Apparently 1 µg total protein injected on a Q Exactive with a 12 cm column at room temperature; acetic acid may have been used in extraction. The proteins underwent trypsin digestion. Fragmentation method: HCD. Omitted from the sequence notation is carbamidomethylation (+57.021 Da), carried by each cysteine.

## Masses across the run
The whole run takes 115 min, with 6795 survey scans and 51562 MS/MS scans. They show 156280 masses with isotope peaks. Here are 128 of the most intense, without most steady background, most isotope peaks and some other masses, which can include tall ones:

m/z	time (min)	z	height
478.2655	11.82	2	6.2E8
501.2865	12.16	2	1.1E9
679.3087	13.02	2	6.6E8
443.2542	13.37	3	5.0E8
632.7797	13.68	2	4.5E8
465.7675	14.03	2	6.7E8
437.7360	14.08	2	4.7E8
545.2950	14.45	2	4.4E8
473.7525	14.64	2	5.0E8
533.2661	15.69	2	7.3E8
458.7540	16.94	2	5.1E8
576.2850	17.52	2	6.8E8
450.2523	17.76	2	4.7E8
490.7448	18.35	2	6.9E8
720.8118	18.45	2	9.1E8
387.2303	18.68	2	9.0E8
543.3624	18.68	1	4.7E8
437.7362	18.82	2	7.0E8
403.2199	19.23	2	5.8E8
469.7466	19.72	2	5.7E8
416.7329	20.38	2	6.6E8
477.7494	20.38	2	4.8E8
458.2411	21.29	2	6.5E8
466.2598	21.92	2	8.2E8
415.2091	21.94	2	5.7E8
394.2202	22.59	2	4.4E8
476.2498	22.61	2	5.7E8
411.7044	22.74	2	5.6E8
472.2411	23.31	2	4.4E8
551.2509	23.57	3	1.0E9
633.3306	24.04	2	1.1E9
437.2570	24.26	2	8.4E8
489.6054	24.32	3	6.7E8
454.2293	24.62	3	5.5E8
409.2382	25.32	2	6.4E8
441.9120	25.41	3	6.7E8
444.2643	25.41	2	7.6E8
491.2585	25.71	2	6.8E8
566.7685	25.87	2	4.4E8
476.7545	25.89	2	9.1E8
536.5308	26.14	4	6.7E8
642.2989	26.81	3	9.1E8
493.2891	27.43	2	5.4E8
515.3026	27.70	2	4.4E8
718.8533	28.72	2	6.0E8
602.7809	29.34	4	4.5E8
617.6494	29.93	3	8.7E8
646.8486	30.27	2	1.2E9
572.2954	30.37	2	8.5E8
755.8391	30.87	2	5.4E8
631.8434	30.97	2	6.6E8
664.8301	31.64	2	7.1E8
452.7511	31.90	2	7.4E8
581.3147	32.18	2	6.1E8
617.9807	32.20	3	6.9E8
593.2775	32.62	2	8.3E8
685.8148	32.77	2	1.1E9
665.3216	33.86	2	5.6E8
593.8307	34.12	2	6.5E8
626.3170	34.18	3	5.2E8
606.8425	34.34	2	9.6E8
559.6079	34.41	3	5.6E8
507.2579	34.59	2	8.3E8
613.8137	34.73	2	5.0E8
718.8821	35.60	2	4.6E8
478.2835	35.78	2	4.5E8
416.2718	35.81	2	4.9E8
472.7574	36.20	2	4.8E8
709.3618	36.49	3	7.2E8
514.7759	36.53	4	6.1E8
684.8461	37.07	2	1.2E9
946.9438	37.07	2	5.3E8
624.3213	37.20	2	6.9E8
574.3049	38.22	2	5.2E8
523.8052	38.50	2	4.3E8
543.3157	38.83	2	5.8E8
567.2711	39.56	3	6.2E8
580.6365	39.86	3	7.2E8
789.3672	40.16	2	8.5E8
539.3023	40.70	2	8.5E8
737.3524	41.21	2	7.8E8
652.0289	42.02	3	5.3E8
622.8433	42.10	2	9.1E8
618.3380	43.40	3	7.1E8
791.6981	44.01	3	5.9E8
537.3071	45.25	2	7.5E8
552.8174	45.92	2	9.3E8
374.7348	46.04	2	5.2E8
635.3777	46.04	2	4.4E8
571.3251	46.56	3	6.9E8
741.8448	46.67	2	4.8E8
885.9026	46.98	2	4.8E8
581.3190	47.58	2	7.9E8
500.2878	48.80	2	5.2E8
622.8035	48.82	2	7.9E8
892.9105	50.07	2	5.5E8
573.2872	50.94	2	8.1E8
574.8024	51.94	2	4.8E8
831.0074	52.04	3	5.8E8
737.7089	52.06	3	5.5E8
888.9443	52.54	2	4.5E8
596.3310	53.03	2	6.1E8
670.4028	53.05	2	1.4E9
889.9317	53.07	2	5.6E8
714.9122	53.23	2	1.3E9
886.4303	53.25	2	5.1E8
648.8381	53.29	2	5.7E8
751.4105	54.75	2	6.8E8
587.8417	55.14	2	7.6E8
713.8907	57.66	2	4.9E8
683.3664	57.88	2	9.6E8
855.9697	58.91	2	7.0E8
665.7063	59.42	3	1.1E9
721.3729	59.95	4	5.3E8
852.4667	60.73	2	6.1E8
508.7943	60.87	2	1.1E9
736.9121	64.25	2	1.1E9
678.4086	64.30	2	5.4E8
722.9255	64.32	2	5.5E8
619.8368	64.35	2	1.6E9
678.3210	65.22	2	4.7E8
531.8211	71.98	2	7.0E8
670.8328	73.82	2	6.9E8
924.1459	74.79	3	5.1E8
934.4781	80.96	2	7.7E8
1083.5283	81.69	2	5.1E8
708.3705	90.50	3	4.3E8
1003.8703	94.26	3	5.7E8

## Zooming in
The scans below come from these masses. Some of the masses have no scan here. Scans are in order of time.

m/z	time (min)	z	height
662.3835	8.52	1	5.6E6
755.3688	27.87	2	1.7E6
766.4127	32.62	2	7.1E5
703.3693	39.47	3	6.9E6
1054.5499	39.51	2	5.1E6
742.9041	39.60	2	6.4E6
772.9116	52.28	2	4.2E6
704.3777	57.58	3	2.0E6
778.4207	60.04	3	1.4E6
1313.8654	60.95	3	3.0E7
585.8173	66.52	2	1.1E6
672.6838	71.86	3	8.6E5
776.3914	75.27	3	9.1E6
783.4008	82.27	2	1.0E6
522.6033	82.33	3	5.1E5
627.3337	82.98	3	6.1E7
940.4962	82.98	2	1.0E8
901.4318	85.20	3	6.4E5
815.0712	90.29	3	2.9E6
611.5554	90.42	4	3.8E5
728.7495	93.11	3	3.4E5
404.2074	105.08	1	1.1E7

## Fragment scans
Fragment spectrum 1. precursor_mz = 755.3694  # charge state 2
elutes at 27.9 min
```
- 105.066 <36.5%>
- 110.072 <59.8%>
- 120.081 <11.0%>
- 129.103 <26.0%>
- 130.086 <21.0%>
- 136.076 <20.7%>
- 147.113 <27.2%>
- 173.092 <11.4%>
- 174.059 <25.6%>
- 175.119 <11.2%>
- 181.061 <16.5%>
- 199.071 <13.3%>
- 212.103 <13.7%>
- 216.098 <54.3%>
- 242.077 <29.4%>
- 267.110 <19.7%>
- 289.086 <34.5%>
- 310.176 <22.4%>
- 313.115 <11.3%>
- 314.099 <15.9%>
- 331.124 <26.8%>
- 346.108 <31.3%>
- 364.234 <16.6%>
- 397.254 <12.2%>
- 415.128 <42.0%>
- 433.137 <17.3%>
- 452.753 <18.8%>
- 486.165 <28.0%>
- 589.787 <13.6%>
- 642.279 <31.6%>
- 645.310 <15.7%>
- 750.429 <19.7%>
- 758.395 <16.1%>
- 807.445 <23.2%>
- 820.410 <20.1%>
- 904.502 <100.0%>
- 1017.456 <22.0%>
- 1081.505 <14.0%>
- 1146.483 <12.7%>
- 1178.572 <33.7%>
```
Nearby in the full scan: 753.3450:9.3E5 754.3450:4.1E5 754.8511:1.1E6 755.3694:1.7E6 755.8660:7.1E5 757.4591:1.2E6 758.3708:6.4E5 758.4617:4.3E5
Annotation: 147.113 y1 +K, 310.176 y2 +Y, 1017.456 y9, 1146.483 y10 +E, 642.279 y11++ +H, 364.234 b3 +IIH, 129.103 y1-H2O, 130.086 y1-NH3, 110.072 H immonium, 120.081 F immonium, 136.076 Y immonium
Interpretation: IIHESGFTAEDYK
P(correct): 0.90

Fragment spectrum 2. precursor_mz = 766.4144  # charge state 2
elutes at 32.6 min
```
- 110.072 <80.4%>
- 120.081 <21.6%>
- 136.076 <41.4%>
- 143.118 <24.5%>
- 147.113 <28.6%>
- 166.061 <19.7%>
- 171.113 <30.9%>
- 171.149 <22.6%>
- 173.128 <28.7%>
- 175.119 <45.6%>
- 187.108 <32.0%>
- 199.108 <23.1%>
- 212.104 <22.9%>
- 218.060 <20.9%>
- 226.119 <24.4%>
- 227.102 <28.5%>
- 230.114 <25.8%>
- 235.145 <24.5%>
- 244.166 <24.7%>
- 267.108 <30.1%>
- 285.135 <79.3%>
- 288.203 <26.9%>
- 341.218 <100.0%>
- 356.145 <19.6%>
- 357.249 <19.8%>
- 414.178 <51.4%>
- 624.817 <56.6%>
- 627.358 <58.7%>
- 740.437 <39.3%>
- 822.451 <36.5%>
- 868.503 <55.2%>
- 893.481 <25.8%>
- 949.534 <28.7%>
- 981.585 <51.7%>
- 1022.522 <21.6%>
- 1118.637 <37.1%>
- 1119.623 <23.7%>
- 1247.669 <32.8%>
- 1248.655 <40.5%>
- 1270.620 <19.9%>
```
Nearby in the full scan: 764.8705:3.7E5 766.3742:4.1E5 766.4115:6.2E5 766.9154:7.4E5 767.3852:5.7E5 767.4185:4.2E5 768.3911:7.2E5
Annotation: 175.119 y1 +R, 288.203 y2 +I, 627.358 y6, 740.437 y7 +L, 868.503 y8 +Q, 981.585 y9 +L, 1118.637 y10 +H, 285.135 b2 +FH, 414.178 b3 +E, 212.104 PN internal, 267.108 HE internal, 110.072 H immonium, 120.081 F immonium
Interpretation: FHEHLQLPNAGIR
P(correct): 0.99
Likely also present: GLDPEEAASSVHPPK (2+, m/z 767.38): 147.113 y1, 171.113 b2, 244.166 y2, 341.218 y3, 822.451 y8, 893.481 y9, 1022.522 y10

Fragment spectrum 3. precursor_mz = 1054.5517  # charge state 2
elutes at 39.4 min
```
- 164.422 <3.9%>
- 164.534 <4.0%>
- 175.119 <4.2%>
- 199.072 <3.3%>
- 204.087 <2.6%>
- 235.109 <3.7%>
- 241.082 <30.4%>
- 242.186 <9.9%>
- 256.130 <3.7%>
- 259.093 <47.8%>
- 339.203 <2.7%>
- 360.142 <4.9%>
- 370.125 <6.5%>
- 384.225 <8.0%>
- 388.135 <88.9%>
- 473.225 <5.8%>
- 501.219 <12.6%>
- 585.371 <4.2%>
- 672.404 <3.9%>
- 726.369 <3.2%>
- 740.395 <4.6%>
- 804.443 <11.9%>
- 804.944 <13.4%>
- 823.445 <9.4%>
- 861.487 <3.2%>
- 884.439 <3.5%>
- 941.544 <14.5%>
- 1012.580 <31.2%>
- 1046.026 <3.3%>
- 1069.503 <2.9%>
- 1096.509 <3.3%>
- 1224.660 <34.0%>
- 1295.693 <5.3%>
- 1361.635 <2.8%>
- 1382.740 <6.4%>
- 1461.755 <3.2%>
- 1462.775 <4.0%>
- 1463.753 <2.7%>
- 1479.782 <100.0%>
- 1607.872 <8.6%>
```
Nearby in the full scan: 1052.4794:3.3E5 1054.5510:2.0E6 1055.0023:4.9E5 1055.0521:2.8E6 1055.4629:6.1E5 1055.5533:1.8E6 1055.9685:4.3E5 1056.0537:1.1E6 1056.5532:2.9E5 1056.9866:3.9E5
Annotation: 175.119 y1 +R, 585.371 y5, 672.404 y6 +S, 941.544 y9 +PTA, 1012.580 y10 +A, 1224.660 y12 +PD, 1295.693 y13 +A, 1382.740 y14 +S, 1479.782 y15 +P, 740.395 y15++, 1607.872 y16 +K, 804.443 y16++, 259.093 b2 +[Acetyl]-SE, 388.135 b3 +E, 501.219 b4 +I, 726.369 b6 +KP, 884.439 b8 +SA, 1096.509 b10 +PD, 241.082 b2-H2O, 370.125 b3-H2O, 360.142 a3, 473.225 a4, 1046.026 p-NH3++, 242.186 IK internal, 256.130 PSA internal, 384.225 KPSA internal, 804.944 y16++ iso1
Interpretation: [Acetyl]-SEEIKPSAPDAPTASPIVTR
P(correct): 0.99

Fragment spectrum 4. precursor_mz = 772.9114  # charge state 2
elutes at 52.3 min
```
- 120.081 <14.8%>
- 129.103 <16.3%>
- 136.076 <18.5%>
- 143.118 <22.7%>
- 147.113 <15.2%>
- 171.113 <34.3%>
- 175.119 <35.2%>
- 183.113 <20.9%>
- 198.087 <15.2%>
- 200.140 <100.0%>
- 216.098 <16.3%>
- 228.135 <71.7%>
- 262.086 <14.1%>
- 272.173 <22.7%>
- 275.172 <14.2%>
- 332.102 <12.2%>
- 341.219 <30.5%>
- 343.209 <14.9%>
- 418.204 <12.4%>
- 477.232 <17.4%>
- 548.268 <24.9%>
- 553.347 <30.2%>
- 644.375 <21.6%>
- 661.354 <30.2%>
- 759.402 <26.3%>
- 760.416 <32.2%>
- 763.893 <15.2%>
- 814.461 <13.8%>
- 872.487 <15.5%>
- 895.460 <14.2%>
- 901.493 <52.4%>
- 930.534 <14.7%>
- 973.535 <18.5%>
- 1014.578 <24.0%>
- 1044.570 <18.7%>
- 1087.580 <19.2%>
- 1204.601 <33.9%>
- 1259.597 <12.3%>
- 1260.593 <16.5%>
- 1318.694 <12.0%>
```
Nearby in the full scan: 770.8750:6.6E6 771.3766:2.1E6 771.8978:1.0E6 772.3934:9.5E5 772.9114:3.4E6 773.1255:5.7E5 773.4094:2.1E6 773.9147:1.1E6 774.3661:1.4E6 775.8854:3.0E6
Annotation: 147.113 y1 +K, 275.172 y3 +GA, 477.232 y5 +SD, 548.268 y6 +A, 661.354 y7 +L, 760.416 y8 +V, 930.534 y10 +GL, 1044.570 y11 +N, 1204.601 y12 +C, 228.135 b2 +NL, 341.219 b3 +I, 129.103 y1-H2O, 200.140 a2, 332.102 CNG internal
Interpretation: NLICNGLVLASDGAK
P(correct): 0.99
Likely also present: AVVNM[Oxidation]ISFNPIAPR (2+, m/z 772.92): 171.113 b2, 175.119 y1, 272.173 y2, 343.209 y3, 553.347 y5, 814.461 y7, 901.493 y8, 1014.578 y9

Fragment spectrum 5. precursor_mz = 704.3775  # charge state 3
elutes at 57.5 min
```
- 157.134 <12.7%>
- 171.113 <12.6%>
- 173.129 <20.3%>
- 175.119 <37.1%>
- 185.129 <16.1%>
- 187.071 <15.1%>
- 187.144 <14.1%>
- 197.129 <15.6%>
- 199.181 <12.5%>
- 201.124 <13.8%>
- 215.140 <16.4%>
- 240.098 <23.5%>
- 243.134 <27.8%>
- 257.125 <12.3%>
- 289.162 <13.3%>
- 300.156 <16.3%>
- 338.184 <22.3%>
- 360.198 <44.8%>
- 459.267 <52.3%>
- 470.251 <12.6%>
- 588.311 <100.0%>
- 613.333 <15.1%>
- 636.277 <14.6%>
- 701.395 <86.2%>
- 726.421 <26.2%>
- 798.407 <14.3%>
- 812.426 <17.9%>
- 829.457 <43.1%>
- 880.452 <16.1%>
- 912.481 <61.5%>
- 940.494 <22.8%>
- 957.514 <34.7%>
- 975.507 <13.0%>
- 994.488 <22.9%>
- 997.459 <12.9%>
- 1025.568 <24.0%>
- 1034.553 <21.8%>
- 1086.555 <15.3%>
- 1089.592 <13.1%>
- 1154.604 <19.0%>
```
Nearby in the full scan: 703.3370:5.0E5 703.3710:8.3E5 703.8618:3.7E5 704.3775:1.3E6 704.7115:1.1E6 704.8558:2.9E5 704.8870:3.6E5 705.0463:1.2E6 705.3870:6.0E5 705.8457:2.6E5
Annotation: 175.119 y1 +R, 289.162 y2 +N, 360.198 y3 +A, 459.267 y4 +V, 588.311 y5 +E, 701.395 y6 +L, 829.457 y7 +Q, 957.514 y8 +Q, 1086.555 y9 +E, 613.333 b5, 726.421 b6 +I, 912.481 b8 +GE, 1025.568 b9 +L, 1154.604 b10 +E, 812.426 y7-NH3, 940.494 y8-NH3, 470.251 y8-H2O++, 171.113 IG internal, 187.071 GE internal, 215.140 IE-CO internal, 243.134 IE internal, 257.125 QQ internal, 300.156 IGE internal
Interpretation: KIENQIGELEQQLEVANR
P(correct): 0.99

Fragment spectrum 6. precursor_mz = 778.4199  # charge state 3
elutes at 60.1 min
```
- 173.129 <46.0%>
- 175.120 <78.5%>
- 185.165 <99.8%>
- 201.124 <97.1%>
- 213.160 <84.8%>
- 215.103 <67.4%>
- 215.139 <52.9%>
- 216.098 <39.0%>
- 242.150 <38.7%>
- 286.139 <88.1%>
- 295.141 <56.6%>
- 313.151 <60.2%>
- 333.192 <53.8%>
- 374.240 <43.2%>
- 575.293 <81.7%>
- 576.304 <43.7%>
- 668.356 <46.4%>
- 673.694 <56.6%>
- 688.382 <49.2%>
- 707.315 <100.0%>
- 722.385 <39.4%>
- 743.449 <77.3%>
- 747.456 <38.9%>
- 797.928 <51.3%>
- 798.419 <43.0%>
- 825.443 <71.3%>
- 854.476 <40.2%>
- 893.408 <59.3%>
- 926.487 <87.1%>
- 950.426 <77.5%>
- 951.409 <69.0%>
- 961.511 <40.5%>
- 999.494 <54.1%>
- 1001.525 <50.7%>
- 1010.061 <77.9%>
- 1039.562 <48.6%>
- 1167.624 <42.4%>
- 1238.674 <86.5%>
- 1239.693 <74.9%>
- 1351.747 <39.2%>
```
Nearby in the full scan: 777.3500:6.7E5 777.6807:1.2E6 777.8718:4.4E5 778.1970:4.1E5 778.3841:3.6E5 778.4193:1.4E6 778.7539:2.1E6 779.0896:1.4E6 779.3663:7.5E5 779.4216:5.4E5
Annotation: 333.192 y2 +WK, 575.293 y4 +NQ, 688.382 y5 +L, 825.443 y6 +H, 926.487 y7 +T, 1039.562 y8 +I, 1167.624 y9 +Q, 1238.674 y10 +A, 1351.747 y11 +L, 961.511 y16++, 1010.061 y17++ +P, 673.694 y17+++, 201.124 b2 +LS, 1001.525 y17-NH3++, 722.385 b7-H2O, 173.129 a2, 295.141 PSQ-H2O internal, 313.151 PSQ internal
Interpretation: LSNPSQINQLAQITHLNQWK
P(correct): 0.99

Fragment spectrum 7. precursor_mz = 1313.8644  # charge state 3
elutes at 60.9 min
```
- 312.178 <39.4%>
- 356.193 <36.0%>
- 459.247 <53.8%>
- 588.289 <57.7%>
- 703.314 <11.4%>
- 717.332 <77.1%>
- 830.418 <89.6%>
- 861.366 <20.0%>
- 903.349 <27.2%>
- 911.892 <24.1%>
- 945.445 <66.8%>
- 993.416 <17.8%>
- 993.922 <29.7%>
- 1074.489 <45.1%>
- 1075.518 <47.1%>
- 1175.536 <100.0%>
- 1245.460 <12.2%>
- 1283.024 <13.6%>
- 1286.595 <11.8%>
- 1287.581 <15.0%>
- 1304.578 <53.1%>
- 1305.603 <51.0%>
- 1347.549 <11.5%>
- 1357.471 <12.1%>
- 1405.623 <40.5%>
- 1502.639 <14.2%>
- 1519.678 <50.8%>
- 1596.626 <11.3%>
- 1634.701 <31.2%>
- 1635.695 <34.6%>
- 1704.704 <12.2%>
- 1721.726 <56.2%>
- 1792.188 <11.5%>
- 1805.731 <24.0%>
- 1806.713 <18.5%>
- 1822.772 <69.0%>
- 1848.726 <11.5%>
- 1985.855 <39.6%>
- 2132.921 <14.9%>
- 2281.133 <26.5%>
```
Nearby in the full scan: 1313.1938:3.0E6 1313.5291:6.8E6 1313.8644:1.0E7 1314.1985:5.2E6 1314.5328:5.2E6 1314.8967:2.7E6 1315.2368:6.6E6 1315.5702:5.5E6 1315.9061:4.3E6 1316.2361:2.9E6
Annotation: 312.178 y2 +HR, 459.247 y3 +F, 588.289 y4 +E, 717.332 y5 +E, 830.418 y6 +I, 945.445 y7 +D, 1074.489 y8 +E, 1175.536 y9 +T, 1304.578 y10 +E, 1405.623 y11 +T, 703.314 y11++, 1519.678 y12 +N, 1634.701 y13 +D, 1721.726 y14 +S, 861.366 y14++, 1822.772 y15 +T, 911.892 y15++, 1985.855 y16 +Y, 993.416 y16++, 2132.921 y17 +F, 1502.639 y12-NH3, 1704.704 y14-NH3, 1805.731 y15-NH3, 993.922 y16++ iso1, 1635.695 y13 iso1
Interpretation: QLCGLCGNNDDESTNEFYTSDNTETEDIEEFHR
P(correct): 0.99

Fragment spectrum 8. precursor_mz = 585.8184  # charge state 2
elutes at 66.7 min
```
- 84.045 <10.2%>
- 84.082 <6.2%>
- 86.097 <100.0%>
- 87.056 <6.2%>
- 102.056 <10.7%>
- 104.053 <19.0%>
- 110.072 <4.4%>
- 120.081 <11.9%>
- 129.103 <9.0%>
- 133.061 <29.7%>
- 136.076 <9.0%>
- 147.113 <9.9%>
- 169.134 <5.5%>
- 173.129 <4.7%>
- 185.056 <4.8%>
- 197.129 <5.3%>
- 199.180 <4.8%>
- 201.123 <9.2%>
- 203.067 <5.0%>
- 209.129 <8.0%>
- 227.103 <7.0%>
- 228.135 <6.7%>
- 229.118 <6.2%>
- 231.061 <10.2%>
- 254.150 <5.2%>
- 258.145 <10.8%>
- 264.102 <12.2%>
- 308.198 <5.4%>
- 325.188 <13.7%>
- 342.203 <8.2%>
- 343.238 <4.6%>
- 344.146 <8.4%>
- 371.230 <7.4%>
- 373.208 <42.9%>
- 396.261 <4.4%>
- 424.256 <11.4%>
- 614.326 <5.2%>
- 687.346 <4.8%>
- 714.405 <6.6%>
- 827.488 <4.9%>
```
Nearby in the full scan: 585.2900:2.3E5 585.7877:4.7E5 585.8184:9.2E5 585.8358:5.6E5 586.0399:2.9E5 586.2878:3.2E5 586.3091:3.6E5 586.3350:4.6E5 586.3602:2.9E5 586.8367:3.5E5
Annotation: 147.113 y1 +K, 373.208 y3 +PE, 714.405 y6 +DLI, 827.488 y7 +L, 231.061 b2 +DD, 344.146 b3 +L, 129.103 y1-H2O, 258.145 y2-H2O, 203.067 a2, 201.123 DL-CO internal, 227.103 PE internal, 229.118 DL internal, 342.203 DLL internal, 84.045 E-H2O immonium, 84.082 K-NH3 immonium, 86.097 L/I immonium, 102.056 E immonium
Interpretation: DDLLDLIPEK
P(correct): 0.99

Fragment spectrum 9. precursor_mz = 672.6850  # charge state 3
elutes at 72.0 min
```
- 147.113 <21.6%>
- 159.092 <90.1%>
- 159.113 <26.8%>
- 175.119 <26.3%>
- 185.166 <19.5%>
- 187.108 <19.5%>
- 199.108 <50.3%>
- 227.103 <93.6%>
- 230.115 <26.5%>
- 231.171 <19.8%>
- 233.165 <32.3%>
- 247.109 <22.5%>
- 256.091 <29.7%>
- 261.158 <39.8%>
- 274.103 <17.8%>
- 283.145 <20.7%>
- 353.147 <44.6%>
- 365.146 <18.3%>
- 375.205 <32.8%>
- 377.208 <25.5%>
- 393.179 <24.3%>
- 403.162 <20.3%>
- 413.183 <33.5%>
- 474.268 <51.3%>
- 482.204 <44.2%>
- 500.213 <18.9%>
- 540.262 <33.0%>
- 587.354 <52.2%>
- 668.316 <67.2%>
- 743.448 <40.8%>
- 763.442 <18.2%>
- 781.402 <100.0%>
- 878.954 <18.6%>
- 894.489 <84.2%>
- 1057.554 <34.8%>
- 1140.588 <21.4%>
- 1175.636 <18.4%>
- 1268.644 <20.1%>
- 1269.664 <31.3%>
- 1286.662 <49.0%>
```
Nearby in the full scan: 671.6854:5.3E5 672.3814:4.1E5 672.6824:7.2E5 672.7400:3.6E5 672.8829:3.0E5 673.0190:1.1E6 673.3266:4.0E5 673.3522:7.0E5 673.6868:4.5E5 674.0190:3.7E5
Annotation: 231.171 y2 +VL, 540.262 b5, 668.316 b6 +Q, 781.402 b7 +I, 894.489 b8 +I, 1057.554 b9 +Y, 1286.662 b11 +TQ, 1140.588 b10-H2O, 1268.644 b11-H2O, 393.179 YTQ internal, 403.162 EWS internal, 413.183 PEW internal, 500.213 PEWS internal, 159.092 W immonium
Interpretation: MSALHQIIYTQPEWSVL
P(correct): 0.90

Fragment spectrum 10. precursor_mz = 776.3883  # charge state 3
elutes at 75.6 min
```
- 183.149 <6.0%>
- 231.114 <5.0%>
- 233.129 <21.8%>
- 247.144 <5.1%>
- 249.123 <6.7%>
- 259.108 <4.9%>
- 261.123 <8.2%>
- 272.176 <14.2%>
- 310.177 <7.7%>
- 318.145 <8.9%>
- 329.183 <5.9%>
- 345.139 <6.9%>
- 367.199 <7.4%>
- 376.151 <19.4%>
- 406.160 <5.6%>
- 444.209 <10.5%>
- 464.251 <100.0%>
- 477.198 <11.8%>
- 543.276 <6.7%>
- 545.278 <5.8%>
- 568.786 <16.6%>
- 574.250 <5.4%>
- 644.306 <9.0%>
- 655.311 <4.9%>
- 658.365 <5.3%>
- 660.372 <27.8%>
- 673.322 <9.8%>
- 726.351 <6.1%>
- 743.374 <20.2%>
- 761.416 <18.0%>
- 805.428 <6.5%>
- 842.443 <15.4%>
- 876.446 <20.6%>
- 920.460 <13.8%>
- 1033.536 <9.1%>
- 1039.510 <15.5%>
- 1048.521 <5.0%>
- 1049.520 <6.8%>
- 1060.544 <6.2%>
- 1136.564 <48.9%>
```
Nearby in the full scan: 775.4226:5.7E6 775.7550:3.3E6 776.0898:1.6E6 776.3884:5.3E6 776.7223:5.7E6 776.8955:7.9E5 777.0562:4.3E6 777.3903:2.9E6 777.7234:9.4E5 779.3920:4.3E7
Annotation: 310.177 y2 +YK, 367.199 y3 +G, 464.251 y4 +P, 660.372 y6 +PV, 761.416 y7 +T, 876.446 y8 +D, 1039.510 y9 +Y, 1136.564 y10 +P, 568.786 y10++, 644.306 b5, 743.374 b6 +V, 842.443 b7 +V, 1060.544 b9 +FA, 726.351 b6-NH3, 272.176 a2, 233.129 PY-CO internal, 247.144 VF internal, 261.123 PY internal, 318.145 PGY internal, 329.183 TQV internal, 345.139 DTQ internal, 376.151 PYD internal, 444.209 DTQV internal, 477.198 PYDT internal, 574.250 PYDTP internal, 673.322 PYDTPV internal
Interpretation: WIDTQVVFAMPYDTPVPGYK
P(correct): 0.99
Likely also present: LPTNQLLPSTPIENFLNQQR (3+, m/z 775.09): 545.278 y4, 658.365 y5, 805.428 y6, 1048.521 y8

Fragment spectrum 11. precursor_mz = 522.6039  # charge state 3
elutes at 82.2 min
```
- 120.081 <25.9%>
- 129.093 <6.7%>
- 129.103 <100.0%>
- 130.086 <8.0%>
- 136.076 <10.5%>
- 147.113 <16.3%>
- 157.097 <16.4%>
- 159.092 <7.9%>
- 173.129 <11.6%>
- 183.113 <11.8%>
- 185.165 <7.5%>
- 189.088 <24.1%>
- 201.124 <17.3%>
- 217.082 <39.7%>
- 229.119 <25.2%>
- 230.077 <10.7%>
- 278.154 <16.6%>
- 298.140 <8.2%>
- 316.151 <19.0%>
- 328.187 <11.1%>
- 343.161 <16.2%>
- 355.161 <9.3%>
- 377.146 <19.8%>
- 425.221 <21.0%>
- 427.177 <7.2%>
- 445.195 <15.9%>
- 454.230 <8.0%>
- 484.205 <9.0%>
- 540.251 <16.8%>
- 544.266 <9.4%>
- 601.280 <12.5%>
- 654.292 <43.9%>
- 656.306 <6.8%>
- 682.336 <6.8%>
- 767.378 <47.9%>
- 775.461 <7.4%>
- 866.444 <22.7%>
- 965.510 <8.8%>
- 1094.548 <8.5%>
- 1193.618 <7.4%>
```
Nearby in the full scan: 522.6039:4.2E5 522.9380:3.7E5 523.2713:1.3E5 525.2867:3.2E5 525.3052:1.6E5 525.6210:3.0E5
Annotation: 147.113 y1 +K, 278.154 y2 +M, 425.221 y3 +F, 540.251 y4 +D, 654.292 y5 +N, 767.378 y6 +I, 866.444 y7 +V, 965.510 y8 +V, 1094.548 y9 +E, 1193.618 y10 +V, 157.097 b2 +GV, 601.280 b6, 130.086 y1-NH3, 355.161 b4-H2O, 454.230 b5-H2O, 682.336 b7-H2O, 129.103 a2, 189.088 SE-CO internal, 201.124 EV-CO internal, 217.082 SE internal, 229.119 EV internal, 230.077 ND internal, 298.140 VSE-H2O internal, 316.151 VSE internal, 328.187 VEV internal, 343.161 IND internal, 377.146 NDF internal, 445.195 SEVE internal, 120.081 F immonium
Interpretation: GVSEVEVVINDFMK
P(correct): 0.99

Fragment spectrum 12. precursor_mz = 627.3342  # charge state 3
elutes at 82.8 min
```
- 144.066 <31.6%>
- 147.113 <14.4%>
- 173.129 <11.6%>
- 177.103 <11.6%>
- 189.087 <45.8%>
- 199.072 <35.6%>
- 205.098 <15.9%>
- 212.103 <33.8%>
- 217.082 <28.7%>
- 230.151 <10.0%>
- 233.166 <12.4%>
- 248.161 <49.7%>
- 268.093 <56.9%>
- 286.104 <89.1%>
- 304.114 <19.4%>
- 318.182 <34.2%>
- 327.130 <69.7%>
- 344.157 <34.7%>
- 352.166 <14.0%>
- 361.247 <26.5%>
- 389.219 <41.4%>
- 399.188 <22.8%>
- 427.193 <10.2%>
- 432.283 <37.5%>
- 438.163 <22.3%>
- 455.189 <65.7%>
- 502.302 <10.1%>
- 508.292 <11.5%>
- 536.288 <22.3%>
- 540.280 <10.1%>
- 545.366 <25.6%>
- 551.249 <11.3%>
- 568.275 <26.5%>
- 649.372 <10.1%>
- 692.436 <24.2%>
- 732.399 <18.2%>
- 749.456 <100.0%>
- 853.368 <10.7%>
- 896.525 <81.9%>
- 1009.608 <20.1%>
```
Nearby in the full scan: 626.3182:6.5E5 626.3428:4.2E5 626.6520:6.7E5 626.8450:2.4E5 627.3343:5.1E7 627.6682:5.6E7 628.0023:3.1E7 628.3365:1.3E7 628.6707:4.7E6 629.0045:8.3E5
Annotation: 147.113 y1 +K, 248.161 y2 +T, 361.247 y3 +I, 432.283 y4 +A, 545.366 y5 +L, 692.436 y6 +F, 749.456 y7 +G, 896.525 y8 +F, 1009.608 y9 +L, 732.399 y13++, 217.082 b2 +DT, 304.114 b3 +S, 230.151 y2-H2O, 199.072 b2-H2O, 286.104 b3-H2O, 399.188 b4-H2O, 853.368 b8-H2O, 189.087 a2, 177.103 FG-CO internal, 205.098 FG internal, 212.103 PN internal, 318.182 LFG internal, 327.130 PND internal, 352.166 FGF internal, 389.219 QLF internal, 455.189 PNDQ internal, 568.275 PNDQL internal
Interpretation: DTSLPNDQLFGFLAITK
P(correct): 0.99

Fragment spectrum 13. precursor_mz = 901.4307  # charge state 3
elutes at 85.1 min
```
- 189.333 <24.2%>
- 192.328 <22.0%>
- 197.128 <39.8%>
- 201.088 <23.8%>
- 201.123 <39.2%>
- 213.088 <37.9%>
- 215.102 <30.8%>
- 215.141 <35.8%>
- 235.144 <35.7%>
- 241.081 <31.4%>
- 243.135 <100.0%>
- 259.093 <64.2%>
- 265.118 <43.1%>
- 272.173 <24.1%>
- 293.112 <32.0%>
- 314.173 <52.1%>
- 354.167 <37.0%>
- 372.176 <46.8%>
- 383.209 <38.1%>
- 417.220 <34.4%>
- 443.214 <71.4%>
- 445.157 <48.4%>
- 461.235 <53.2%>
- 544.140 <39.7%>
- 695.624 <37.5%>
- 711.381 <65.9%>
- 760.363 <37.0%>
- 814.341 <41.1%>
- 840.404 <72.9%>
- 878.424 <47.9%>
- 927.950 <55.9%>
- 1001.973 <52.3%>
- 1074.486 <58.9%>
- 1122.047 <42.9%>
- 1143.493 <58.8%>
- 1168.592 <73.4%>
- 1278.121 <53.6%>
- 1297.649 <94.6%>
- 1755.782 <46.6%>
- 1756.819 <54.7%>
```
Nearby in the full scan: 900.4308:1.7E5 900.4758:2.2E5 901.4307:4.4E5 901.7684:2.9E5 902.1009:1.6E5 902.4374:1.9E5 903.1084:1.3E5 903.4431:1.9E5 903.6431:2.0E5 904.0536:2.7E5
Annotation: 461.235 y4, 711.381 y6 +HL, 1168.592 y10, 1297.649 y11 +E, 1755.782 y15, 927.950 y16++ +V, 314.173 b3 +ALE, 443.214 b4 +E, 354.167 LEE-H2O internal, 372.176 LEE internal, 445.157 VDDD internal
Interpretation: ALEELEYVDDDIETNLEHLANEK
P(correct): 0.90

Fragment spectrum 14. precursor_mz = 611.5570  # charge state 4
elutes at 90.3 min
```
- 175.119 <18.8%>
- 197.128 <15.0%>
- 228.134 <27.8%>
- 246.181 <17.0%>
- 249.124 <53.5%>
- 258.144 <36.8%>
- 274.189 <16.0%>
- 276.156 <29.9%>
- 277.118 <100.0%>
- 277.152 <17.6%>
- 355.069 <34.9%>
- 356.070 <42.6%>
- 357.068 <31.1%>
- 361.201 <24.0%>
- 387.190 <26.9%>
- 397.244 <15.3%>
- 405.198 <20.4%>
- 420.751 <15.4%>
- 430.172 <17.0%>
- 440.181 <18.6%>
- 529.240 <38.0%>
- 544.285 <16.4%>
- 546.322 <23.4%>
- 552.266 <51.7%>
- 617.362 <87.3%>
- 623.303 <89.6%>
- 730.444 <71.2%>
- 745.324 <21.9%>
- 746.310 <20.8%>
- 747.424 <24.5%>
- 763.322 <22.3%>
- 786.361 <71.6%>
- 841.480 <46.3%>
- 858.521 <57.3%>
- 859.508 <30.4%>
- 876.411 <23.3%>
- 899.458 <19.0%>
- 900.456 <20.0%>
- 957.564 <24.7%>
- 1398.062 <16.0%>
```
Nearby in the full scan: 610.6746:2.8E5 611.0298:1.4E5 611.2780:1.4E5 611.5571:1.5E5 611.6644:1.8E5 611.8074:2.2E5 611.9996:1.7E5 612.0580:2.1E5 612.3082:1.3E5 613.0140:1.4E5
Annotation: 276.156 y2 +EK, 405.198 y3 +E, 552.266 y4 +F, 623.303 y5 +A, 786.361 y6 +Y, 899.458 y7 +L, 277.118 b2 +FE, 440.181 b3 +Y, 258.144 y2-H2O, 387.190 y3-H2O, 249.124 a2, 900.456 y7 iso1
Interpretation: FEYPSQLHALWTALYAFEEK
P(correct): 0.90
Likely also present: EGFNVDTIVQLANSVVK (3+, m/z 611.66): 246.181 y2, 546.322 y5, 617.362 y6, 730.444 y7, 763.322 b7, 876.411 b8

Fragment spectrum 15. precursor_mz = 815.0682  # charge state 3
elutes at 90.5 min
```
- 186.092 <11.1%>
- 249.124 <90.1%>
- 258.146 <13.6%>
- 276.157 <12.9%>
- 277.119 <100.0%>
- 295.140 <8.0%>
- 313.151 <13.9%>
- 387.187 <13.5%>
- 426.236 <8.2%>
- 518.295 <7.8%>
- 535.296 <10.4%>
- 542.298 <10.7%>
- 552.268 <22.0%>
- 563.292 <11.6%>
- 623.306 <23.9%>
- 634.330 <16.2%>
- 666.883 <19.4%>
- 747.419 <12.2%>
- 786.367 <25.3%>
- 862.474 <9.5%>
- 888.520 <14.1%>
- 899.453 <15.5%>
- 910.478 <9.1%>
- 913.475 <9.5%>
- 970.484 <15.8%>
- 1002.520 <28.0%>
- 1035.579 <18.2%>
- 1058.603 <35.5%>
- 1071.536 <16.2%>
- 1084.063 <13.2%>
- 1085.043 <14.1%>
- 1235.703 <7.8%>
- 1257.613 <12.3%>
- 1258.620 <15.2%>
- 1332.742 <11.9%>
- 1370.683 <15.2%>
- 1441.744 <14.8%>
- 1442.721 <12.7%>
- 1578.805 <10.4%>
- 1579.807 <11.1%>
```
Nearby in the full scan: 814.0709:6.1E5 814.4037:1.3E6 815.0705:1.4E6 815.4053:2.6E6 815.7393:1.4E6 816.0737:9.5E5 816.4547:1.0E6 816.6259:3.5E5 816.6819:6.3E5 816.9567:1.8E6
The same neutral mass as scan 14, at another charge and at about the same time. Recurring here: scan 14's b2, y2, y4, y5, y6 and y7.
Annotation: 276.157 y2 +EK, 552.268 y4 +FE, 623.306 y5 +A, 786.367 y6 +Y, 899.453 y7 +L, 970.484 y8 +A, 1071.536 y9 +T, 1257.613 y10 +W, 1370.683 y11 +L, 1441.744 y12 +A, 1578.805 y13 +H, 910.478 y15++ +QL, 1002.520 y17++ +PS, 1084.063 y18++ +Y, 277.119 b2 +FE, 258.146 y2-H2O, 387.187 y3-H2O, 249.124 a2, 295.140 PSQ-H2O internal, 313.151 PSQ internal, 426.236 PSQL internal, 563.292 PSQLH internal, 634.330 PSQLHA internal, 1258.620 y10 iso1, 1579.807 y13 iso1
Interpretation: FEYPSQLHALWTALYAFEEK
P(correct): 0.90

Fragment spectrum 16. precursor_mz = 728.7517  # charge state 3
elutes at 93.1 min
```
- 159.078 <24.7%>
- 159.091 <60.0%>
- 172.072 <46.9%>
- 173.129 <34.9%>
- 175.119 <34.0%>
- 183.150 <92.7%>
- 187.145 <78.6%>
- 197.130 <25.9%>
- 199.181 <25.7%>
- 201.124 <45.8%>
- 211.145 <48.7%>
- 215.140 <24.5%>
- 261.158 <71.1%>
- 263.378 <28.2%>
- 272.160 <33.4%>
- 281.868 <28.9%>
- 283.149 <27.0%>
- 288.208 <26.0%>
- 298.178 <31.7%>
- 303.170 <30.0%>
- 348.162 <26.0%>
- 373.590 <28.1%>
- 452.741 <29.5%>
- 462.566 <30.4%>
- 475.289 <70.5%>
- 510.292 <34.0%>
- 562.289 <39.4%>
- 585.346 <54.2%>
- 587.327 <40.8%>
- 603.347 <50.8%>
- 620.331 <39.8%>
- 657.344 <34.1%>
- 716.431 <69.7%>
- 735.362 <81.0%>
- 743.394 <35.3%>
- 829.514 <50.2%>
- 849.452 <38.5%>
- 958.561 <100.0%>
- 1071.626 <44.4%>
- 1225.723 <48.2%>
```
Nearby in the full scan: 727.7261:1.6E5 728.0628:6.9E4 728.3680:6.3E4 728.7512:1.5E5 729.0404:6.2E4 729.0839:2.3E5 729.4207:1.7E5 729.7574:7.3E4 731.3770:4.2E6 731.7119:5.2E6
Annotation: 261.158 y2 +NK, 475.289 y4 +TI, 603.347 y5 +Q, 716.431 y6 +I, 829.514 y7 +L, 958.561 y8 +E, 1225.723 y11 +GPI, 172.072 b2 +GN, 298.178 PLS internal, 562.289 PLSYT internal
Interpretation: GNPLSYTILGPIELIQTINK
P(correct): 0.90

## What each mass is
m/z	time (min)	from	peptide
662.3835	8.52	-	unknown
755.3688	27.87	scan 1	IIHESGFTAEDYK
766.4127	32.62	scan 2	FHEHLQLPNAGIR
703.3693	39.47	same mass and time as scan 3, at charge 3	[Acetyl]-SEEIKPSAPDAPTASPIVTR
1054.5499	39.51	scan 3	[Acetyl]-SEEIKPSAPDAPTASPIVTR
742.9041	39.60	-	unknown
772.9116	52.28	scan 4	NLICNGLVLASDGAK
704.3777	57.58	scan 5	KIENQIGELEQQLEVANR
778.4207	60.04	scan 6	LSNPSQINQLAQITHLNQWK
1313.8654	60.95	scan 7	QLCGLCGNNDDESTNEFYTSDNTETEDIEEFHR
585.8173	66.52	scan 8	DDLLDLIPEK
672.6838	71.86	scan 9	MSALHQIIYTQPEWSVL
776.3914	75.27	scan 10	WIDTQVVFAMPYDTPVPGYK
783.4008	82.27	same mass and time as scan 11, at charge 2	GVSEVEVVINDFMK
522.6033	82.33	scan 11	GVSEVEVVINDFMK
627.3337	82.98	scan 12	DTSLPNDQLFGFLAITK
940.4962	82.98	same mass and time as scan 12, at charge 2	DTSLPNDQLFGFLAITK
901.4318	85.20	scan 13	ALEELEYVDDDIETNLEHLANEK
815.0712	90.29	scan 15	FEYPSQLHALWTALYAFEEK
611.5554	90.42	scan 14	FEYPSQLHALWTALYAFEEK
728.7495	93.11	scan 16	GNPLSYTILGPIELIQTINK
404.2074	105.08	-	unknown